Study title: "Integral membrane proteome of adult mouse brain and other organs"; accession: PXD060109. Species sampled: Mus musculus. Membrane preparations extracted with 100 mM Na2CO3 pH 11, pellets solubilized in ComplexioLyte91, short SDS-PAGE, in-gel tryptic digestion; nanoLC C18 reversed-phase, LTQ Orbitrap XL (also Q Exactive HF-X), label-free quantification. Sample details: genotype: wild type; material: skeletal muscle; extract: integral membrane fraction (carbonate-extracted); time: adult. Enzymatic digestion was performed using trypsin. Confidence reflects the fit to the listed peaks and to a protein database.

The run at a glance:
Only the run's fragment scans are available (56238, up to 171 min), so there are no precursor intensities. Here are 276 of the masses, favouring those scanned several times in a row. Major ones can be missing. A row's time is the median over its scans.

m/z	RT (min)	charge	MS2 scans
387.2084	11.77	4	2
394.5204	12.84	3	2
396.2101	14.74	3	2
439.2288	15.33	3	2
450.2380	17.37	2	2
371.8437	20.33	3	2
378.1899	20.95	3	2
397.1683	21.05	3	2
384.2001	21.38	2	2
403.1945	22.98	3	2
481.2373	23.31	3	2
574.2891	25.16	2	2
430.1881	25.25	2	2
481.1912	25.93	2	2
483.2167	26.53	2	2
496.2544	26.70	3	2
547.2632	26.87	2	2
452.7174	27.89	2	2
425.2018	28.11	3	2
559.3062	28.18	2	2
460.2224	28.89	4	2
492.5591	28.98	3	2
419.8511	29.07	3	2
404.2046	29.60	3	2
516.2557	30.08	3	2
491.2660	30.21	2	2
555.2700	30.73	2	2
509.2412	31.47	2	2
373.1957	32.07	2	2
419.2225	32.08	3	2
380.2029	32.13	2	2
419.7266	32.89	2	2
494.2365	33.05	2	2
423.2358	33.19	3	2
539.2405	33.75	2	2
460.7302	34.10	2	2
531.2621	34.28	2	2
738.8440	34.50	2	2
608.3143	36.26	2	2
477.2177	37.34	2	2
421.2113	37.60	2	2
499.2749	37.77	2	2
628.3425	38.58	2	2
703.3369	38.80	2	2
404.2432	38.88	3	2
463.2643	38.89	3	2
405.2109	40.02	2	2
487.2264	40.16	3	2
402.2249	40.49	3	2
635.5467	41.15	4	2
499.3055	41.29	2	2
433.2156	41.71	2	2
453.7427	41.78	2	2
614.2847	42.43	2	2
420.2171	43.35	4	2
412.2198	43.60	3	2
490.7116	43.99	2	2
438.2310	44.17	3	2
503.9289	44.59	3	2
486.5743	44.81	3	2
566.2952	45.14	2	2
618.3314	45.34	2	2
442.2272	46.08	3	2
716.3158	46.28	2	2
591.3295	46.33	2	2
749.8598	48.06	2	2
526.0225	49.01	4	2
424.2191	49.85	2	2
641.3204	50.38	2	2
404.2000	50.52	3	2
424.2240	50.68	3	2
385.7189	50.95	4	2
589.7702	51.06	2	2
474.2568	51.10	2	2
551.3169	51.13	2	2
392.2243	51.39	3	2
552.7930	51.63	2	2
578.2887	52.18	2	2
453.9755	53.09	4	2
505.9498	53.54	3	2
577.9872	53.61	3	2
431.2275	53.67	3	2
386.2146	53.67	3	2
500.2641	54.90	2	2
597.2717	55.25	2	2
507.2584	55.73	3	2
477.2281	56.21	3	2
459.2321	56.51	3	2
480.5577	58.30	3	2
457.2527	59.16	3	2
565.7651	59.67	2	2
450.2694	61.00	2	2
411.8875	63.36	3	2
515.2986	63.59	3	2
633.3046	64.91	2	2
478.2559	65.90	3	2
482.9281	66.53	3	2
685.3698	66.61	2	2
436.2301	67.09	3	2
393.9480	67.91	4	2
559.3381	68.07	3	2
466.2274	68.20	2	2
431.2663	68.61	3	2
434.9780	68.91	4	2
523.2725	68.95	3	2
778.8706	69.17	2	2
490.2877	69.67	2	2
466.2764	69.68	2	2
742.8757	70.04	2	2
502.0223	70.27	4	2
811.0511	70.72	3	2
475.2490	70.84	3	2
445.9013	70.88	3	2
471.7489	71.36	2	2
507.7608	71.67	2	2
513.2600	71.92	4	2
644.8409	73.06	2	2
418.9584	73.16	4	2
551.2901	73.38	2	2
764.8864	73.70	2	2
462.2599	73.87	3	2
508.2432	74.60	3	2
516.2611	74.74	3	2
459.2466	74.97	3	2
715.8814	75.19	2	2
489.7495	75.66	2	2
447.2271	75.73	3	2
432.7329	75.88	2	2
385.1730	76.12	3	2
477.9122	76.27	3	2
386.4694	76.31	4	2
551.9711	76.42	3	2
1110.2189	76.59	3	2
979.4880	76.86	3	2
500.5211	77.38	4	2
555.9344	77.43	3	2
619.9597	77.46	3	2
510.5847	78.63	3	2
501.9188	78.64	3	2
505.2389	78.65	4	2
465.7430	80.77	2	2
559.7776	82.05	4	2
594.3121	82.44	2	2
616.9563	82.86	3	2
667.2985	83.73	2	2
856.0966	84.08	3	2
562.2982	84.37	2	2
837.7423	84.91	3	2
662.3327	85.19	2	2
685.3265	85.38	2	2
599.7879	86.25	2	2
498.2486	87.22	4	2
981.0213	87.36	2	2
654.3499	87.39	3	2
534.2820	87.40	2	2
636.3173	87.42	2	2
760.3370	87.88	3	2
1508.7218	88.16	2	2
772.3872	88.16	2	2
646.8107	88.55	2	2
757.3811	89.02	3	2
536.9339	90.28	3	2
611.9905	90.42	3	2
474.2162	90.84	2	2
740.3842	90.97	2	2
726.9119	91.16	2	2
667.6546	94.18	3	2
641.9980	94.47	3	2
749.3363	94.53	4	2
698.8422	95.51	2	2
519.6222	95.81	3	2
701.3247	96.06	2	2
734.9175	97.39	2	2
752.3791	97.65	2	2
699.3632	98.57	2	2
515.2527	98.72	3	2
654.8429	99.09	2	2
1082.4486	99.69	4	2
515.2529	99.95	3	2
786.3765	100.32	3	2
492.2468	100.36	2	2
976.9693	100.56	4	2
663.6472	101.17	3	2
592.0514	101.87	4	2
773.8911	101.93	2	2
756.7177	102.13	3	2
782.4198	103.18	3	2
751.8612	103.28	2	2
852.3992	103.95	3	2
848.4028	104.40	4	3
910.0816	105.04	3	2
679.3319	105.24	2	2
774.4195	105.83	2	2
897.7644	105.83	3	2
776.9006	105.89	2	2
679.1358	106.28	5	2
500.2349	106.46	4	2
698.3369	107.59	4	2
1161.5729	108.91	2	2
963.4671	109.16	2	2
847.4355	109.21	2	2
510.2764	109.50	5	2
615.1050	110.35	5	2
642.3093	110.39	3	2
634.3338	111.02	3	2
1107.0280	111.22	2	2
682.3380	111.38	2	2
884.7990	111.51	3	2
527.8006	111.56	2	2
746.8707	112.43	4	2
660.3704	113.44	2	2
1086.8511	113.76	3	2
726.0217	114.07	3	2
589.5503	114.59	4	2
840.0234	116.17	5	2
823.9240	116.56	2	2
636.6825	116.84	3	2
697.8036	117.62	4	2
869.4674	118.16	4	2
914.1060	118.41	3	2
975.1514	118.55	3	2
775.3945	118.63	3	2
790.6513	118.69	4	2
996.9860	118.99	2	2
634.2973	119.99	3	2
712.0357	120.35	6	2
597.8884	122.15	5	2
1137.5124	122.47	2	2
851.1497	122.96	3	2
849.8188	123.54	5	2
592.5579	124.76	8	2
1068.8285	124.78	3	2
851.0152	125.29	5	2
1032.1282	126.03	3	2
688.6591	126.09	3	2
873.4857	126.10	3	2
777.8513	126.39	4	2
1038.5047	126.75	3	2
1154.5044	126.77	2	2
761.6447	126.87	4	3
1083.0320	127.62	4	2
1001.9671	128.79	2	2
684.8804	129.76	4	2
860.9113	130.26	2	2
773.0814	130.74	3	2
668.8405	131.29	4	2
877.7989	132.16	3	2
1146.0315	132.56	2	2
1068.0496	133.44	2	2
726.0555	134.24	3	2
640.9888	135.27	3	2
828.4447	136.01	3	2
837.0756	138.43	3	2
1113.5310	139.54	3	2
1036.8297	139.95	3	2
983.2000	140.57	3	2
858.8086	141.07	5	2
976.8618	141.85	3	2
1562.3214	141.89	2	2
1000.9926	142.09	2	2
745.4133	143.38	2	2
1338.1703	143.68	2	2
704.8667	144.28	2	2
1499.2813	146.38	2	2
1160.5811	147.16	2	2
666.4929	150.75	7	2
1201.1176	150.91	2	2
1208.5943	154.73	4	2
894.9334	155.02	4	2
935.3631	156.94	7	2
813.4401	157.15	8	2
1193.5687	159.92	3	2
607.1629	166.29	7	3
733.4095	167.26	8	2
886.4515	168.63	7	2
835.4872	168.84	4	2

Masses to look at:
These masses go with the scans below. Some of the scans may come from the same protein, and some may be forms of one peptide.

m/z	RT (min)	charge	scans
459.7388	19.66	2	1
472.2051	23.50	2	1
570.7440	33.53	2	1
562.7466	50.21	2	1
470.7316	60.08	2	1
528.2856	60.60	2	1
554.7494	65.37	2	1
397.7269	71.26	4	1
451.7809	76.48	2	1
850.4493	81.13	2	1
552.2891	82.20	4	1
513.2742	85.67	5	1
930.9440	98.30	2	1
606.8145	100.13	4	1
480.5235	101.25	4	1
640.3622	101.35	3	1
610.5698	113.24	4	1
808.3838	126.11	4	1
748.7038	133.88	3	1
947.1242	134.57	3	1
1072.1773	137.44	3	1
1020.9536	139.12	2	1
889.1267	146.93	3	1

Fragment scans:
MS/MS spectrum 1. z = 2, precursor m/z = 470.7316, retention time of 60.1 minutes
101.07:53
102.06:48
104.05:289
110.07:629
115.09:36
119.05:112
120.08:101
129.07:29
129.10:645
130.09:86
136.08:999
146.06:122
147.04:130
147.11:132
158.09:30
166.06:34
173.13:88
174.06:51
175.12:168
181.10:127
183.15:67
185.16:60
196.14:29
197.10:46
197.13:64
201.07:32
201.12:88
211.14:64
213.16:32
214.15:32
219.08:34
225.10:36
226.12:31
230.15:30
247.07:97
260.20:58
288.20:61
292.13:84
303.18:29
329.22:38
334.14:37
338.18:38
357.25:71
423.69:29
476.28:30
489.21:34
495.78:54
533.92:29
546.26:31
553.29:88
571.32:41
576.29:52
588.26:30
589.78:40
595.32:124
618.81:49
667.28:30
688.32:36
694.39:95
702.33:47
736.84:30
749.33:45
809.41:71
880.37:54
What each peak is:
175.12 → y1 +R
338.18 → y2 +Y
595.32 → y5 +GTV
694.39 → y6 +V
809.41 → y7 +D
247.07 → b2 +MD
158.09 → y1-NH3
219.08 → a2
104.05 → imm. M
136.08 → imm. Y
Proposed peptides:
#1 MDVGTVYR (0.99)

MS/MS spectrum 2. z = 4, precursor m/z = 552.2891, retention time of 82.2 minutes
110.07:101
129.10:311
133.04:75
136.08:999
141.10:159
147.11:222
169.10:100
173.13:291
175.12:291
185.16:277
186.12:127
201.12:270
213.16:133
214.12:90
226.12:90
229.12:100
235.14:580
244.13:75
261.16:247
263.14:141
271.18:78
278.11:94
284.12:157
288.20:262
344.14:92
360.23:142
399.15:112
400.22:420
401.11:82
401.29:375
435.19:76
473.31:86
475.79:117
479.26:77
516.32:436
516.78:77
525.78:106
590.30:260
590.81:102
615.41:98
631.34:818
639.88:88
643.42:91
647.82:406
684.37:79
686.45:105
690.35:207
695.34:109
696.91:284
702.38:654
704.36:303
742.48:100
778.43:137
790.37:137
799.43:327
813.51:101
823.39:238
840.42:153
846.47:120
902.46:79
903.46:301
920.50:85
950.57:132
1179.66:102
What each peak is:
175.12 → y1 +R
288.20 → y2 +L
401.29 → y3 +I
516.32 → y4 +D
631.34 → y5 +D
702.38 → y6 +A
799.43 → y7 +P
400.22 → y7^2+
213.16 → b2 +LV
479.26 → b4 +EH
823.39 → b7 +SEQ
525.78 → b9^2+ +KV
590.30 → b10^2+ +E
647.82 → b11^2+ +D
704.36 → b12^2+ +L
271.18 → y2-NH3
684.37 → y6-H2O
516.78 → b9-H2O^2+
185.16 → a2
141.10 → internal PA-CO
169.10 → internal PA
201.12 → internal VE-CO
229.12 → internal VE
284.12 → internal PAD
344.14 → internal VED
399.15 → internal PADD
110.07 → imm. H
Proposed peptides:
#1 LVEHSEQKVEDLPADDILR (0.99)

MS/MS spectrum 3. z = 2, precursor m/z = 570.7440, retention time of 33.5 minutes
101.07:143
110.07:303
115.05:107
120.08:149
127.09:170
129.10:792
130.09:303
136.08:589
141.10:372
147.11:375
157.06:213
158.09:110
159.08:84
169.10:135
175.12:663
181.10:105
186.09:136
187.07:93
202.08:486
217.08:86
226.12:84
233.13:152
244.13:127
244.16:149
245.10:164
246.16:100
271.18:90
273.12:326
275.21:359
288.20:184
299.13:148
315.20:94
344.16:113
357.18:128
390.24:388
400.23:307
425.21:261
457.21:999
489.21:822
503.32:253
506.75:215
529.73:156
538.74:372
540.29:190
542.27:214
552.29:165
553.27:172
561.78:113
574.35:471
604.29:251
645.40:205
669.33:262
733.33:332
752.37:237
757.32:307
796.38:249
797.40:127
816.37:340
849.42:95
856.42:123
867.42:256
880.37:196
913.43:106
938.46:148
What each peak is:
175.12 → y1 +R
246.16 → y2 +A
400.23 → y4 +PG
604.29 → y6 +GM(+15.99)
733.33 → y7 +E
880.37 → y8 +M(+15.99)
489.21 → y9^2+ +P
158.09 → y1-NH3
669.33 → y7-CH4SO
816.37 → y8-CH4SO
457.21 → y9-CH4SO^2+
233.13 → a2
538.74 → precursor-CH4SO^2+
226.12 → internal PGA
136.08 → imm. Y
Proposed peptides:
#1 YPM(+15.99)EGM(+15.99)PGAR (0.99)

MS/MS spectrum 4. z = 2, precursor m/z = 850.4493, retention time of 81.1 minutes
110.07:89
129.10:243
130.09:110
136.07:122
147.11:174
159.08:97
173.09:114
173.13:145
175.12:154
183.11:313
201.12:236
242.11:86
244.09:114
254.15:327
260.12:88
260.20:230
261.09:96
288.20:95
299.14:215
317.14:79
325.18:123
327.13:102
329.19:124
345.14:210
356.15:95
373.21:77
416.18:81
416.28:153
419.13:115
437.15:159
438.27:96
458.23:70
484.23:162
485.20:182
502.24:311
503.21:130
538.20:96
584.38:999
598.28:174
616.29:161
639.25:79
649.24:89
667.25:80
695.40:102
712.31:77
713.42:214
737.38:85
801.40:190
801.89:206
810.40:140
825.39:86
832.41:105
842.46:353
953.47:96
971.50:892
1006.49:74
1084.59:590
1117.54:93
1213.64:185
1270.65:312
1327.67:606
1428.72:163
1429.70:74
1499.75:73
What each peak is:
147.11 → y1 +K
260.20 → y2 +L
416.28 → y4 +GV
584.38 → y6 +PA
713.42 → y7 +E
842.46 → y8 +E
971.50 → y9 +E
1084.59 → y10 +I
1213.64 → y11 +E
1270.65 → y12 +G
1327.67 → y13 +G
1428.72 → y14 +T
1499.75 → y15 +A
201.12 → b2 +IS
373.21 → b4 +AT
616.29 → b7 +GGE
129.10 → y1-H2O
130.09 → y1-NH3
695.40 → y7-H2O
183.11 → b2-H2O
254.15 → b3-H2O
598.28 → b7-H2O
173.13 → a2
159.08 → internal SA
173.09 → internal AT
242.11 → internal SAT-H2O
244.09 → internal GGE
260.12 → internal SAT
317.14 → internal SATG
325.18 → internal PAGV
345.14 → internal TGGE
438.27 → internal PAGVL
Proposed peptides:
#1 ISATGGEIEEEPAGVLK (0.90)

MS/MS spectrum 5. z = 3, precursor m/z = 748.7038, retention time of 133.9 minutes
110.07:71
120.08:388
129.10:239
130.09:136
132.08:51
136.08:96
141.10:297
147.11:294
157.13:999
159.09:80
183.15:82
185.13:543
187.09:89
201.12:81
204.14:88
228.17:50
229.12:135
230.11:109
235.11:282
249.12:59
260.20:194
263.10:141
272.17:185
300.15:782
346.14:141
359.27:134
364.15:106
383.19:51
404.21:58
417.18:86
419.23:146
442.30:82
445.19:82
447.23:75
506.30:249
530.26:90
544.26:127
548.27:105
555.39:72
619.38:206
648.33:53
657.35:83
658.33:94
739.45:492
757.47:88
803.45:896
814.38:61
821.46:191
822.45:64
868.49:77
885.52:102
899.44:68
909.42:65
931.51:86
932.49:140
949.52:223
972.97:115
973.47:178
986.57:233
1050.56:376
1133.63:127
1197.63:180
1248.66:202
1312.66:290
What each peak is:
147.11 → y1 +K
204.14 → y2 +G
404.21 → y4 +AE
814.38 → y14^2+
899.44 → y16^2+ +GL
972.97 → y17^2+ +F
803.45 → b7
129.10 → y1-H2O
130.09 → y1-NH3
272.17 → a2
120.08 → imm. F
159.09 → imm. W
973.47 → y17^2+ iso1
Proposed peptides:
#1 LWFGLSVDEKEFNQFAEGK (0.90)

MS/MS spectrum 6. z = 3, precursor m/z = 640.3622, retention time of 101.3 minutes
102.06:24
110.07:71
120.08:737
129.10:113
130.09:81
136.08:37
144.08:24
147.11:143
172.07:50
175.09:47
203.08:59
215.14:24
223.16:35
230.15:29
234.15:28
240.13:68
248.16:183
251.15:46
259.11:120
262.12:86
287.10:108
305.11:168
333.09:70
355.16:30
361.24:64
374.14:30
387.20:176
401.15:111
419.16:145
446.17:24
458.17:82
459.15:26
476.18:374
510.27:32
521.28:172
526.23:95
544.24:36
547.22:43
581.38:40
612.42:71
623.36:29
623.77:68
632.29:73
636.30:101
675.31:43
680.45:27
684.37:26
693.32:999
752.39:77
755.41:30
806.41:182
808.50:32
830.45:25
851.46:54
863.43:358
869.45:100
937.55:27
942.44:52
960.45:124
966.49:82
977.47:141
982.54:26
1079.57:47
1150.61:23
What each peak is:
147.11 → y1 +K
581.38 → y5
680.45 → y6 +V
808.50 → y7 +Q
937.55 → y8 +E
684.37 → b6
755.41 → b7 +A
869.45 → b8 +N
982.54 → b9 +L
830.45 → b15^2+
129.10 → y1-H2O
130.09 → y1-NH3
102.06 → imm. E
110.07 → imm. H
Proposed peptides:
#1 VADRLEANLEQVHLALK (0.90)
Probably mixed in: MALDVEIATYR, 2+, precursor 641.33. Ions: b2 203.08, y4 510.27, y6 752.39, y7 851.46, y8 966.49, y9 1079.57, y10 1150.61

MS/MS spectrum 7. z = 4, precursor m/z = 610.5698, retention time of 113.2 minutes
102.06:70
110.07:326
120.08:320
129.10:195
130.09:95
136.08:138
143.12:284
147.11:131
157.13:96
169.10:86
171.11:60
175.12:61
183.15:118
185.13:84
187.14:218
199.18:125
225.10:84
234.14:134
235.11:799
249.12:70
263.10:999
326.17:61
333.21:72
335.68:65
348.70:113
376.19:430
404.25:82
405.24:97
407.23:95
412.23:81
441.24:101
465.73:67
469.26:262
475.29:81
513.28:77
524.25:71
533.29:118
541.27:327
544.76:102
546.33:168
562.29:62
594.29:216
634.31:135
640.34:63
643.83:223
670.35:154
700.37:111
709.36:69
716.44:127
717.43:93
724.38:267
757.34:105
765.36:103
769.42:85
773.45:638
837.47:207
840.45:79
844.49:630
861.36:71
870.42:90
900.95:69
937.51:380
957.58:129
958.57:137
What each peak is:
175.12 → y1 +R
861.36 → y7
544.76 → y9^2+ +VK
594.29 → y10^2+ +V
643.83 → y11^2+ +V
700.37 → y12^2+ +L
171.11 → b2 +GI
562.29 → y10-CH4SO^2+
143.12 → a2
102.06 → imm. E
110.07 → imm. H
Proposed peptides:
#1 GIPLDQSSELLVVVKDHETM(+15.99)GR (0.90)
Probably mixed in: DFLAGGIAAAVSK, 2+, precursor 610.34. Ions: y1 147.11, y2 234.14, b2 263.10, y3 333.21, b3 376.19, y4 404.25, y5 475.29, y9 773.45, y10 844.49, y11 957.58

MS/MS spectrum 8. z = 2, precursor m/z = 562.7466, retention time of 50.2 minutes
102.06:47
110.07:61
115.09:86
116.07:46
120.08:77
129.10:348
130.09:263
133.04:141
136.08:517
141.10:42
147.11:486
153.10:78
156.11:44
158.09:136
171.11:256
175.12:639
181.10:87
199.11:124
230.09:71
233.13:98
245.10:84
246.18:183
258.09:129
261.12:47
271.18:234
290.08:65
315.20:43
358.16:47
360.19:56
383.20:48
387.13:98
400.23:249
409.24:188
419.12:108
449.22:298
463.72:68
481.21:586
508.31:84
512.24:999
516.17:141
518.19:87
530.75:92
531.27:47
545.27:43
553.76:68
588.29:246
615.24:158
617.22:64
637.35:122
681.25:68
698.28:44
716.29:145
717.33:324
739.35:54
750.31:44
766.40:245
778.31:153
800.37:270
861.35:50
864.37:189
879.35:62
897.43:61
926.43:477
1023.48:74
Compared with scan 3, the neutral mass is about 15.99 Da lighter. Recurring here: scan 3's y1 and y4. Shifted by that mass, divided by the ion's charge: scan 3's y6 to 588.29, y7 to 717.33, y8 to 864.37, y9^2+ to 481.21.
What each peak is:
175.12 → y1 +R
400.23 → y4 +PGA
531.27 → y5 +M
588.29 → y6 +G
717.33 → y7 +E
864.37 → y8 +M(+15.99)
481.21 → y9^2+ +P
261.12 → b2 +YP
158.09 → y1-NH3
383.20 → y4-NH3
800.37 → y8-CH4SO
897.43 → y9-CH4SO
449.22 → y9-CH4SO^2+
233.13 → a2
530.75 → precursor-CH4SO^2+
102.06 → imm. E
136.08 → imm. Y
Proposed peptides:
#1 YPM(+15.99)EGMPGAR (0.99)
Probably mixed in: TPC(+57.02)EEVYVK, 2+, precursor 562.77. Ions: y1 147.11, b2 199.11, y2 246.18, y3 409.24, y4 508.31, b5 617.22, y5 637.35, b6 716.29, y6 766.40, b7 879.35, y7 926.43, y8 1023.48

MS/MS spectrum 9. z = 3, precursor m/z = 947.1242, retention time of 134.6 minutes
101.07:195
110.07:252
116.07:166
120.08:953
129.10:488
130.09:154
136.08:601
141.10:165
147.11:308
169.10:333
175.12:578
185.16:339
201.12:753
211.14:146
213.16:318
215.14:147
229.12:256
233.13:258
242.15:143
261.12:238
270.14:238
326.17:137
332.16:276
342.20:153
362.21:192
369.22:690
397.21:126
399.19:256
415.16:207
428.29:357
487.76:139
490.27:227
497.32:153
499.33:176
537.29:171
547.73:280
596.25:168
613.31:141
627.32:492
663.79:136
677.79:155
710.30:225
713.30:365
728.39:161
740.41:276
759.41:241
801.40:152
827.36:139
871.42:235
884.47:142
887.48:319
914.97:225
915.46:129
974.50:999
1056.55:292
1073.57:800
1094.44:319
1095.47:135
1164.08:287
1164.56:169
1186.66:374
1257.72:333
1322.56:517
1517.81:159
What each peak is:
147.11 → y1 +K
362.21 → y3 +SQ
490.27 → y4 +Q
627.32 → y5 +H
740.41 → y6 +L
887.48 → y7 +F
974.50 → y8 +S
487.76 → y8^2+
1073.57 → y9 +V
537.29 → y9^2+
1186.66 → y10 +I
1257.72 → y11 +A
1517.81 → y13 +PY
759.41 → y13^2+
229.12 → b2 +DL
326.17 → b3 +P
397.21 → b4 +A
1322.56 → b12
710.30 → b13^2+ +P
827.36 → b15^2+ +YA
129.10 → y1-H2O
130.09 → y1-NH3
1056.55 → y9-NH3
201.12 → a2
141.10 → internal PA-CO
169.10 → internal PA
185.16 → internal IV-CO
211.14 → internal LP
213.16 → internal IV
233.13 → internal PY-CO
261.12 → internal PY
332.16 → internal PYA
101.07 → imm. Q
110.07 → imm. H
120.08 → imm. F
136.08 → imm. Y
Proposed peptides:
#1 DLPAMDKDSFSDPYAIVSFLHQSQK (0.99)

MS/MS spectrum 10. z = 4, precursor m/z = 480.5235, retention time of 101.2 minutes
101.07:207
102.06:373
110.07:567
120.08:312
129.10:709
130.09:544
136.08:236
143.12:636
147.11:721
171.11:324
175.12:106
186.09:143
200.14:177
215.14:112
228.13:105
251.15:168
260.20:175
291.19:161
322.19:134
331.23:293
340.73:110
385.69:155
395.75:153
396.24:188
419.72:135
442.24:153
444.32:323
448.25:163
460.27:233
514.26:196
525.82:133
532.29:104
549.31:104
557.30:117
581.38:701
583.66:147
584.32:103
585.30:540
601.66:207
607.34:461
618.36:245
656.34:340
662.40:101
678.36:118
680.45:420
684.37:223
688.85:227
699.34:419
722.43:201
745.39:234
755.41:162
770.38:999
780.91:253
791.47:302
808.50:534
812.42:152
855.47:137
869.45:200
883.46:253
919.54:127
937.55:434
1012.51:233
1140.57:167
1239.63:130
Same neutral mass as scan 6, in a different charge state and at about the same time. The peaks in common include scan 6's b6, b7, b8, y1, y5, y6, y7 and y8.
What each peak is:
147.11 → y1 +K
260.20 → y2 +L
331.23 → y3 +A
444.32 → y4 +L
581.38 → y5 +H
291.19 → y5^2+
680.45 → y6 +V
340.73 → y6^2+
808.50 → y7 +Q
937.55 → y8 +E
525.82 → y9^2+ +L
618.36 → y11^2+ +AN
583.66 → y15^3+
607.34 → y16^3+ +A
171.11 → b2 +VA
442.24 → b4 +DR
684.37 → b6 +LE
755.41 → b7 +A
869.45 → b8 +N
1239.63 → b11 +LEQ
129.10 → y1-H2O
130.09 → y1-NH3
791.47 → y7-NH3
396.24 → y7-NH3^2+
919.54 → y8-H2O
460.27 → y8-H2O^2+
143.12 → a2
186.09 → internal AN
200.14 → internal NL-CO
228.13 → internal NL
251.15 → internal HL
322.19 → internal HLA
514.26 → internal DRLE
101.07 → imm. Q
102.06 → imm. E
110.07 → imm. H
Proposed peptides:
#1 VADRLEANLEQVHLALK (0.99)

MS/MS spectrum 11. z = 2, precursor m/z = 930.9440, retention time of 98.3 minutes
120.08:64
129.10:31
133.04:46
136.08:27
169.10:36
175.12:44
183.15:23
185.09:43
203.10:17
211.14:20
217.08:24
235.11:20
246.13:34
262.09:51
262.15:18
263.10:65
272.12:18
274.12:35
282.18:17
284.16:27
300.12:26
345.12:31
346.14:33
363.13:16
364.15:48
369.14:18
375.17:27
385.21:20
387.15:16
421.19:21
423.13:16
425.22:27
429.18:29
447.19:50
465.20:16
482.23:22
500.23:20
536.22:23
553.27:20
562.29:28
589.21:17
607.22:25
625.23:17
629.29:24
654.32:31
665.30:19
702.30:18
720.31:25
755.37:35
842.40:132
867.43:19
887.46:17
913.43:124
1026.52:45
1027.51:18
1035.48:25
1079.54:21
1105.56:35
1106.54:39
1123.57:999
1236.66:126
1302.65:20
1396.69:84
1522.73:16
What each peak is:
175.12 → y1 +R
262.15 → y2 +S
425.22 → y3 +Y
553.27 → y4 +Q
654.32 → y5 +T
755.37 → y6 +T
842.40 → y7 +S
913.43 → y8 +A
1026.52 → y9 +L
1123.57 → y10 +P
562.29 → y10^2+
1236.66 → y11 +L
1396.69 → y12 +C(+57.02)
263.10 → b2 +FD
364.15 → b3 +T
465.20 → b4 +T
625.23 → b5 +C(+57.02)
1105.56 → y10-H2O
1106.54 → y10-NH3
346.14 → b3-H2O
447.19 → b4-H2O
607.22 → b5-H2O
720.31 → b6-H2O
235.11 → a2
183.15 → internal LP-CO
185.09 → internal TT-H2O
203.10 → internal TT
211.14 → internal LP
217.08 → internal DT
246.13 → internal C(+57.02)L-CO
262.09 → internal TC(+57.02)
274.12 → internal C(+57.02)L
282.18 → internal PLA
345.12 → internal TTC(+57.02)-H2O
363.13 → internal TTC(+57.02)
375.17 → internal TC(+57.02)L
120.08 → imm. F
133.04 → imm. C(cam)
136.08 → imm. Y
Proposed peptides:
#1 FDTTC(+57.02)LPLASTTQYSR (0.99)

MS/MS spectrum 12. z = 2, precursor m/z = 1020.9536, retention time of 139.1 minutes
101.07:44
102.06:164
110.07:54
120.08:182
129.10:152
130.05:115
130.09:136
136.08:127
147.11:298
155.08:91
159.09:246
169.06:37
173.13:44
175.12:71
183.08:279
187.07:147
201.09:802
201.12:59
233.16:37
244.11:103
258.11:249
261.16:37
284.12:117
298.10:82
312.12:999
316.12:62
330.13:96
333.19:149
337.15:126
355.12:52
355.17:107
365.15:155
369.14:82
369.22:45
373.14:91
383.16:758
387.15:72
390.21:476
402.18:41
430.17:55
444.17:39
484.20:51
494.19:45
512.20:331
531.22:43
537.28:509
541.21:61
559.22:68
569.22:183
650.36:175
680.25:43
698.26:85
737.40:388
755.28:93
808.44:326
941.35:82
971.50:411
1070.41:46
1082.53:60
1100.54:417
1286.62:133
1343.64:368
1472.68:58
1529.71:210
What each peak is:
147.11 → y1 +K
333.19 → y2 +W
390.21 → y3 +G
537.28 → y4 +F
650.36 → y5 +L
737.40 → y6 +S
808.44 → y7 +A
971.50 → y8 +Y
1100.54 → y9 +E
1286.62 → y10 +W
1343.64 → y11 +G
1472.68 → y12 +E
1529.71 → y13 +G
183.08 → b2 +(-17.03)-QA
312.12 → b3 +E
383.16 → b4 +A
512.20 → b5 +E
569.22 → b6 +G
698.26 → b7 +E
755.28 → b8 +G
1070.41 → b10 +WE
129.10 → y1-H2O
130.09 → y1-NH3
1082.53 → y9-H2O
365.15 → b4-H2O
494.19 → b5-H2O
680.25 → b7-H2O
155.08 → a2
284.12 → a3
484.20 → a5
169.06 → internal EG-H2O
173.13 → internal SL-CO
187.07 → internal EG
201.09 → internal AE
201.12 → internal SL
233.16 → internal LF-CO
244.11 → internal GW
258.11 → internal AEG
261.16 → internal LF
330.13 → internal EAE
387.15 → internal EAEG
430.17 → internal GEGW
101.07 → imm. Q
102.06 → imm. E
120.08 → imm. F
136.08 → imm. Y
159.09 → imm. W
Proposed peptides:
#1 (-17.03)-QAEAEGEGWEYASLFGWK (0.99)

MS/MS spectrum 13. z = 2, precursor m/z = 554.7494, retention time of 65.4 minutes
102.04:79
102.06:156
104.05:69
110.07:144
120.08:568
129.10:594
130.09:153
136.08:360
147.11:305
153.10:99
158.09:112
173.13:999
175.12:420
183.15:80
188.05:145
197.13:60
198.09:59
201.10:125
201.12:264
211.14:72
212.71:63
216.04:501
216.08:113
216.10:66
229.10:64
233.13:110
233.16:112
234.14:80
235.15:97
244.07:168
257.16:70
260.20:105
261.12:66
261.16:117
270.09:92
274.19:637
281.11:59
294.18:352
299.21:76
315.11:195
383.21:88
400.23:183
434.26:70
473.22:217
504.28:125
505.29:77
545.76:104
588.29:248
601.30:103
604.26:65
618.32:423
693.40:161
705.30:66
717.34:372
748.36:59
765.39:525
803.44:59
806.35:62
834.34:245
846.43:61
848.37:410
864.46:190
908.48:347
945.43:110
Against scan 8, this peptide measures about 15.99 Da lighter. Recurring here: scan 8's b2, y1, y4, y6 and y7. Shifted by that mass, divided by the ion's charge: that scan's y8 to 848.37, y9^2+ to 473.22.
What each peak is:
175.12 → y1 +R
400.23 → y4 +PGA
588.29 → y6 +GM
717.34 → y7 +E
848.37 → y8 +M
945.43 → y9 +P
473.22 → y9^2+
261.12 → b2 +YP
158.09 → y1-NH3
383.21 → y4-NH3
233.13 → a2
102.06 → imm. E
104.05 → imm. M
136.08 → imm. Y
Proposed peptides:
#1 YPMEGMPGAR (0.99)

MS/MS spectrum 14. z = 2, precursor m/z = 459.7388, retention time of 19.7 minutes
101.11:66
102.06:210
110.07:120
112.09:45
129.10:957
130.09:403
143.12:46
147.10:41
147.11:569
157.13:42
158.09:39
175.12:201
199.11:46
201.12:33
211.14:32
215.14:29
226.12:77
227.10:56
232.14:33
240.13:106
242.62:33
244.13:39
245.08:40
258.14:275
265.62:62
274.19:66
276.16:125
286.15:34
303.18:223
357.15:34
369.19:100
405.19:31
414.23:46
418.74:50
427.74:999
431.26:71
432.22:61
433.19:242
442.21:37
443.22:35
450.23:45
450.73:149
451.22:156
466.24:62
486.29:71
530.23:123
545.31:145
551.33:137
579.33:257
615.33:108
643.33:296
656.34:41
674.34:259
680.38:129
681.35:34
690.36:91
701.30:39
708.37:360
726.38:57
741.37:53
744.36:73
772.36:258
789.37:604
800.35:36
What each peak is:
147.11 → y1 +K
276.16 → y2 +E
486.29 → y4 +PL
615.33 → y5 +E
433.19 → b3 +RM(+15.99)E
530.23 → b4 +P
265.62 → b4^2+
643.33 → b5 +L
772.36 → b6 +E
129.10 → y1-H2O
130.09 → y1-NH3
258.14 → y2-H2O
744.36 → y6-H2O
369.19 → b3-CH4SO
466.24 → b4-CH4SO
579.33 → b5-CH4SO
708.37 → b6-CH4SO
405.19 → a3
427.74 → precursor-CH4SO^2+
450.73 → precursor-H2O^2+
451.22 → precursor-NH3^2+
101.11 → imm. K
102.06 → imm. E
112.09 → imm. R-NH3
Proposed peptides:
#1 RM(+15.99)EPLEK (0.98)

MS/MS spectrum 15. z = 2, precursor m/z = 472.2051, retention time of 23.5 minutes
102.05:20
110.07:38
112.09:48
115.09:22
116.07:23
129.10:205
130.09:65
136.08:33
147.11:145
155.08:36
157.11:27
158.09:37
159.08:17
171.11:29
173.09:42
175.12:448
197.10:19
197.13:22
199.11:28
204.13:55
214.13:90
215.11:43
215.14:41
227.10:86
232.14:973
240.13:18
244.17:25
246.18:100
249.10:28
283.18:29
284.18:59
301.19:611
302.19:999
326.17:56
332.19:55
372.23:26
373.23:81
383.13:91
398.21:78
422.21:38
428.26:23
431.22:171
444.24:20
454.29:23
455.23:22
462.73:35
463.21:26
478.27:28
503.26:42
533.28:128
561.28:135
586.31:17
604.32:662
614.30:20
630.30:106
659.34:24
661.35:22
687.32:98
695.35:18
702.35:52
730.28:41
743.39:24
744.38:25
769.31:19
What each peak is:
175.12 → y1 +R
232.14 → y2 +G
383.13 → y3 +C(+47.98)
730.28 → y6 +PSY
214.13 → b2 +RG
398.21 → b4 +PS
561.28 → b5 +Y
157.11 → y1-H2O
158.09 → y1-NH3
215.11 → y2-NH3
197.10 → b2-NH3
533.28 → a5
112.09 → imm. R-NH3
136.08 → imm. Y
Proposed peptides:
#1 RGPSYC(+47.98)GR (0.90)

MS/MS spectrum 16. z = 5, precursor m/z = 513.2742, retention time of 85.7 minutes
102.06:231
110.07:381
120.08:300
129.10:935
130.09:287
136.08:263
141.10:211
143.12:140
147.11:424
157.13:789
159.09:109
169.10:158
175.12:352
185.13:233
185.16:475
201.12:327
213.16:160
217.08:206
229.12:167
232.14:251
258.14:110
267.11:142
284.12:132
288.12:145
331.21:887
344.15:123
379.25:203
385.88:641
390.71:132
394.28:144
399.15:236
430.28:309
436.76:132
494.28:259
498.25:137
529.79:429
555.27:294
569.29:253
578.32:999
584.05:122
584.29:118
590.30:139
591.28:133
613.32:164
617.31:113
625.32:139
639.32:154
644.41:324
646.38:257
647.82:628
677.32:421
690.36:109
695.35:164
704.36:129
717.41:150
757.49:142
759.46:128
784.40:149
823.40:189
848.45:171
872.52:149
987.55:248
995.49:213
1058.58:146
Compared with scan 2, this peptide measures about 356.21 Da heavier. Shared peaks include scan 2's b2, b7, b10^2+, b11^2+ and b12^2+. Shifted by that mass: that scan's y2 to 644.41 (y5 here), y3 to 757.49 (y6 here), y4 to 872.52 (y7 here), y5 to 987.55 (y8 here), y6 to 1058.58 (y9 here).
What each peak is:
147.11 → y1 +K
644.41 → y5
757.49 → y6 +I
379.25 → y6^2+
872.52 → y7 +D
436.76 → y7^2+
987.55 → y8 +D
494.28 → y8^2+
1058.58 → y9 +A
529.79 → y9^2+
578.32 → y10^2+ +P
385.88 → y10^3+
213.16 → b2 +LV
823.40 → b7
590.30 → b10^2+ +KVE
647.82 → b11^2+ +D
704.36 → b12^2+ +L
129.10 → y1-H2O
130.09 → y1-NH3
258.14 → y2-H2O
677.32 → b6-H2O
695.35 → b12-H2O^2+
185.16 → a2
141.10 → internal PA-CO
169.10 → internal PA
201.12 → internal VE-CO
217.08 → internal SE
229.12 → internal VE
267.11 → internal EH
284.12 → internal PAD
344.15 → internal VED
399.15 → internal PADD
625.32 → internal PADDIL
102.06 → imm. E
110.07 → imm. H
Proposed peptides:
#1 LVEHSEQKVEDLPADDILRVEK (0.99)

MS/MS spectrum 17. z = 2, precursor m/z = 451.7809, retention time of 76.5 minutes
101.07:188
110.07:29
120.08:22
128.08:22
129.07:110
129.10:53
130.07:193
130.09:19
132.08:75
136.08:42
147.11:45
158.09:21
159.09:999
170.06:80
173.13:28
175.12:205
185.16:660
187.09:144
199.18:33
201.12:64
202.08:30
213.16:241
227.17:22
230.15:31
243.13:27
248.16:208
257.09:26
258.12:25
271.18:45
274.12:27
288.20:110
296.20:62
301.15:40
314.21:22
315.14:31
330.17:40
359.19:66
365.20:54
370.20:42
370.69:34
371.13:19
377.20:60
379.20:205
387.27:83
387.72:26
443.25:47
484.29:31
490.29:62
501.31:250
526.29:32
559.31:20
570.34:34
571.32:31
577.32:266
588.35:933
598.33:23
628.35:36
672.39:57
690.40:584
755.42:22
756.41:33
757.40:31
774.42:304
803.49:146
What each peak is:
147.11 → y1 +K
248.16 → y2 +T
377.20 → y3 +E
490.29 → y4 +L
577.32 → y5 +S
690.40 → y6 +L
803.49 → y7 +L
213.16 → b2 +VL
129.10 → y1-H2O
130.09 → y1-NH3
230.15 → y2-H2O
359.19 → y3-H2O
559.31 → y5-H2O
672.39 → y6-H2O
185.16 → a2
296.20 → internal LLS-H2O
314.21 → internal LLS
330.17 → internal SLE
443.25 → internal LSLE
Proposed peptides:
#1 VLLSLETK (0.99)

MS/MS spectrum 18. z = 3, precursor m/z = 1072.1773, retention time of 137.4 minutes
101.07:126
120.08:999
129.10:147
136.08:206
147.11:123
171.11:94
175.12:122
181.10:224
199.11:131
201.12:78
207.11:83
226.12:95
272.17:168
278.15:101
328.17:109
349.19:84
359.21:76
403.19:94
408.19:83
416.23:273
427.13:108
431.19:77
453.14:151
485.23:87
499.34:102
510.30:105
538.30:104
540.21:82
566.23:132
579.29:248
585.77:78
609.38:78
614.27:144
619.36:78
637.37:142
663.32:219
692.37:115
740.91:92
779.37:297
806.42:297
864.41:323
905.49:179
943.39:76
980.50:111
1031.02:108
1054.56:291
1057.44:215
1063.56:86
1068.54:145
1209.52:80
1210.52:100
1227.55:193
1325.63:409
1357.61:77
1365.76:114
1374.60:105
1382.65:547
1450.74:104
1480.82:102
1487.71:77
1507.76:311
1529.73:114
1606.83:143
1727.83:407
What each peak is:
175.12 → y1 +R
272.17 → y2 +P
359.21 → y3 +S
416.23 → y4 +G
579.29 → y5 +Y
692.37 → y6 +L
806.42 → y7 +N
905.49 → y8 +V
1068.54 → y9 +Y
1325.63 → y11 +PC(+57.02)
663.32 → y11^2+
1382.65 → y12 +G
1529.73 → y13 +F
1727.83 → y15 +PT
864.41 → y15^2+
485.23 → b5
943.39 → b9
1057.44 → b10 +N
1227.55 → b12 +LG
1374.60 → b13 +F
1487.71 → b14 +L
1209.52 → b12-H2O
1210.52 → b12-NH3
1357.61 → b13-NH3
171.11 → internal LG
181.10 → internal PT-H2O
199.11 → internal PT
226.12 → internal PQ
403.19 → internal PTFG
101.07 → imm. Q
120.08 → imm. F
136.08 → imm. Y
Proposed peptides:
#1 SPQATDLDDNLGFLPTFGPC(+57.02)YVNLYGSPR (0.99)

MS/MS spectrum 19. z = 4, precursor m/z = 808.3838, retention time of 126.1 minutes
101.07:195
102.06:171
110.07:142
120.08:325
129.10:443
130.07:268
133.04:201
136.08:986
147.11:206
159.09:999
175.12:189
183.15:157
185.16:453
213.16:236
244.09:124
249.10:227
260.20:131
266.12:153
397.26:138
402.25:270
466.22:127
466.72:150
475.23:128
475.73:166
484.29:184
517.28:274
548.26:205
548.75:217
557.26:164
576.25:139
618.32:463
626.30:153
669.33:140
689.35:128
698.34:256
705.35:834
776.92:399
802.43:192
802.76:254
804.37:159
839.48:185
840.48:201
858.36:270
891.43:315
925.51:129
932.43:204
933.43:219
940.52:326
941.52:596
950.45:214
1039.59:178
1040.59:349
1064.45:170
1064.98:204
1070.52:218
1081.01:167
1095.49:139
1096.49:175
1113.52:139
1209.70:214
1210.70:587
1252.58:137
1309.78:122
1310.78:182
What each peak is:
175.12 → y1 +R
402.25 → y3 +LN
517.28 → y4 +D
618.32 → y5 +T
705.35 → y6 +S
891.43 → y7 +W
1081.01 → y17^2+
213.16 → b2 +VL
1070.52 → b9
669.33 → b12^2+ +PLG
185.16 → a2
698.34 → internal PKDDIE
102.06 → imm. E
133.04 → imm. C(cam)
159.09 → imm. W
Proposed peptides:
#1 VLPKDDIEC(+57.02)PLGWKWEDEEWSTDLNR (0.90)

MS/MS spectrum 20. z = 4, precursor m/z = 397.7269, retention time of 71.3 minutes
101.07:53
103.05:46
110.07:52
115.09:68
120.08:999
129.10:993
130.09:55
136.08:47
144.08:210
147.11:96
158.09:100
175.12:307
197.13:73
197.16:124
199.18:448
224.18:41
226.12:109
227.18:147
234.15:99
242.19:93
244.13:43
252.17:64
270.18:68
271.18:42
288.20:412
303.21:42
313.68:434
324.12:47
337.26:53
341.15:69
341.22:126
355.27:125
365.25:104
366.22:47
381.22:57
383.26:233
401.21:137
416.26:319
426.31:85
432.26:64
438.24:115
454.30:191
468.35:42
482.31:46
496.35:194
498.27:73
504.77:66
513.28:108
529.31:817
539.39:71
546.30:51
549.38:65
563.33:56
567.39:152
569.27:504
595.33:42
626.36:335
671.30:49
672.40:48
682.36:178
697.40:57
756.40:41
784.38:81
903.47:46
What each peak is:
175.12 → y1 +R
288.20 → y2 +I
416.26 → y3 +Q
563.33 → y4 +F
903.47 → y7 +PQD
242.19 → b2 +KL
355.27 → b3 +L
513.28 → b9^2+
158.09 → y1-NH3
271.18 → y2-NH3
546.30 → y4-NH3
224.18 → b2-H2O
337.26 → b3-H2O
504.77 → b9-NH3^2+
341.15 → internal PQD
101.07 → imm. Q
120.08 → imm. F
Proposed peptides:
#1 KLLSDKPQDFQIR (0.99)

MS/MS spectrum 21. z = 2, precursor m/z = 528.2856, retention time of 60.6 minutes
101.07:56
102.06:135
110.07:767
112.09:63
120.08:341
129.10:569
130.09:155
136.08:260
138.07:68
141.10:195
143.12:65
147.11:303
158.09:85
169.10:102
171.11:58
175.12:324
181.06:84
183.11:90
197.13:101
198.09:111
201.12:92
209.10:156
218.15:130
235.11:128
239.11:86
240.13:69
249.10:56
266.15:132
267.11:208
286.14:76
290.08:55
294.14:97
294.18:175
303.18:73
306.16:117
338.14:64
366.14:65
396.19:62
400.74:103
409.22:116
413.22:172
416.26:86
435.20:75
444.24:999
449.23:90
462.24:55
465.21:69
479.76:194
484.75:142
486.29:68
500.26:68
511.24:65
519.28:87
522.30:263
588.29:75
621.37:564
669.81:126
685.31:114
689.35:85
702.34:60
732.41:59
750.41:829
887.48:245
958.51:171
What each peak is:
175.12 → y1 +R
409.22 → y3 +FS
522.30 → y4 +L
621.37 → y5 +V
750.41 → y6 +E
887.48 → y7 +H
444.24 → y7^2+
958.51 → y8 +A
479.76 → y8^2+
169.10 → b2 +PA
306.16 → b3 +H
435.20 → b4 +E
158.09 → y1-NH3
732.41 → y6-H2O
141.10 → a2
519.28 → precursor-H2O^2+
209.10 → internal AH
235.11 → internal FS
239.11 → internal HE-CO
249.10 → internal HE-H2O
267.11 → internal HE
338.14 → internal AHE
102.06 → imm. E
110.07 → imm. H
112.09 → imm. R-NH3
120.08 → imm. F
Proposed peptides:
#1 PAHEVLFSR (0.99)

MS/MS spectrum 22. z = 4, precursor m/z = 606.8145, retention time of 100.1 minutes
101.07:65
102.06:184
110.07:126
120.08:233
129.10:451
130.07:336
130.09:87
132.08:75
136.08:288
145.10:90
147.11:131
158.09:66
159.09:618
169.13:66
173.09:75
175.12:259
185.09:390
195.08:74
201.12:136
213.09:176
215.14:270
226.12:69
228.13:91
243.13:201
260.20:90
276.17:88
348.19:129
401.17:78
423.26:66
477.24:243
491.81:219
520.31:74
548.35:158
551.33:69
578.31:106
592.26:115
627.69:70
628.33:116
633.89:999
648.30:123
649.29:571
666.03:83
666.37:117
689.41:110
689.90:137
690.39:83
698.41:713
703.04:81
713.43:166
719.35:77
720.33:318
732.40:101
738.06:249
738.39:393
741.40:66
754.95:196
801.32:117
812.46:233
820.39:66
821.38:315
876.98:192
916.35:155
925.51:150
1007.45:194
What each peak is:
175.12 → y1 +R
713.43 → y7
491.81 → y9^2+ +LR
548.35 → y10^2+ +L
633.89 → y12^2+ +GN
698.41 → y13^2+ +E
754.95 → y14^2+ +I
812.46 → y15^2+ +D
876.98 → y16^2+ +E
627.69 → y17^3+ +K
666.03 → y18^3+ +D
738.06 → y20^3+ +SE
213.09 → b2 +DP
801.32 → b7
401.17 → b7^2+
916.35 → b8 +D
158.09 → y1-NH3
689.41 → y13-H2O^2+
689.90 → y13-NH3^2+
195.08 → b2-H2O
185.09 → a2
228.13 → internal GVA
102.06 → imm. E
738.39 → y20^3+ iso1
Proposed peptides:
#1 DPSEDKEDIEGNLLRPTGVALR (0.99)

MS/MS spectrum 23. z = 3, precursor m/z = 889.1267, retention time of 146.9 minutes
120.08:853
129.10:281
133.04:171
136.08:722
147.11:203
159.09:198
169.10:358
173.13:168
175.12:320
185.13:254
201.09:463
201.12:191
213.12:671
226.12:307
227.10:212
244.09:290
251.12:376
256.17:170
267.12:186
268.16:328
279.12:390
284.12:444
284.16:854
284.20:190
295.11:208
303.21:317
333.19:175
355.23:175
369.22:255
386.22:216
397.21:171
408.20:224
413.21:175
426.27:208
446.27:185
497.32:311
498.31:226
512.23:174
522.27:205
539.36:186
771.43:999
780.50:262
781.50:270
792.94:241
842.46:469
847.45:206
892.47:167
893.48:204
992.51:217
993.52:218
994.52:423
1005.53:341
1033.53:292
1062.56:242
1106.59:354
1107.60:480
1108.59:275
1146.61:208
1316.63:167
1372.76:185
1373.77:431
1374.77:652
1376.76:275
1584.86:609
What each peak is:
175.12 → y1 +R
303.21 → y2 +K
847.45 → y7
1033.53 → y8 +W
1146.61 → y9 +I
1372.76 → y11 +II
1584.86 → y13 +PD
792.94 → y13^2+
1062.56 → y18^2+
213.12 → b2 +(+27.99)-AL
284.16 → b3 +A
413.21 → b4 +E
1005.53 → y17-NH3^2+
185.13 → a2
256.17 → a3
159.09 → imm. W
Proposed peptides:
#1 (+27.99)-ALAEEPQNSLPDIIIWMLQGDKR (0.85)
#2 anything else (0.15)

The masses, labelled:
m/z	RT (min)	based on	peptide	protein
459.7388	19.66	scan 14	RM(+15.99)EPLEK	Dysf
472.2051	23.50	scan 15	RGPSYC(+47.98)GR	Dysf
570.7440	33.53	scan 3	YPM(+15.99)EGM(+15.99)PGAR	Dysf
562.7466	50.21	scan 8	YPM(+15.99)EGMPGAR	Dysf
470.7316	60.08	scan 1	MDVGTVYR	Dysf
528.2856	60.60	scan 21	PAHEVLFSR	Dysf
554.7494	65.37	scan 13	YPMEGMPGAR	Dysf
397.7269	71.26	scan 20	KLLSDKPQDFQIR	Dysf
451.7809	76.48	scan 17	VLLSLETK	Dysf
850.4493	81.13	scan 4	ISATGGEIEEEPAGVLK	Dysf
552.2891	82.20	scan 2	LVEHSEQKVEDLPADDILR	Dysf
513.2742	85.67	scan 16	LVEHSEQKVEDLPADDILRVEK	Dysf
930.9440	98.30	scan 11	FDTTC(+57.02)LPLASTTQYSR	Dysf
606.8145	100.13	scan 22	DPSEDKEDIEGNLLRPTGVALR	Dysf
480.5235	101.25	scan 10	VADRLEANLEQVHLALK	Dysf
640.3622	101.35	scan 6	VADRLEANLEQVHLALK	Dysf
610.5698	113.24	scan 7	GIPLDQSSELLVVVKDHETM(+15.99)GR	Dysf
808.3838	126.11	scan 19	VLPKDDIEC(+57.02)PLGWKWEDEEWSTDLNR	Dysf
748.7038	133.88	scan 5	LWFGLSVDEKEFNQFAEGK	Dysf
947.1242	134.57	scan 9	DLPAMDKDSFSDPYAIVSFLHQSQK	Dysf
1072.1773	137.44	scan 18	SPQATDLDDNLGFLPTFGPC(+57.02)YVNLYGSPR	Dysf
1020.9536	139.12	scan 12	(-17.03)-QAEAEGEGWEYASLFGWK	Dysf
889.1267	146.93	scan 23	(+27.99)-ALAEEPQNSLPDIIIWMLQGDKR	Dysf

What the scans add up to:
- Scans 1, 2, 3, 4, 5, 6, 7, 8, 9, 10, 11, 12, 13, 14, 15, 16, 17, 18, 19, 20, 21, 22 and 23: 20 peptides of Dysferlin (Dysf, Q9ESD7). These scans cover residues 56-77, 213-225, 305-312, 358-379, 487-532, 558-587, 626-641, 691-707, 791-813, 820-836, 848-857, 866-884, 990-1015, 1071-1088, 1107-1113 and 1173-1197 of its 2090 residues.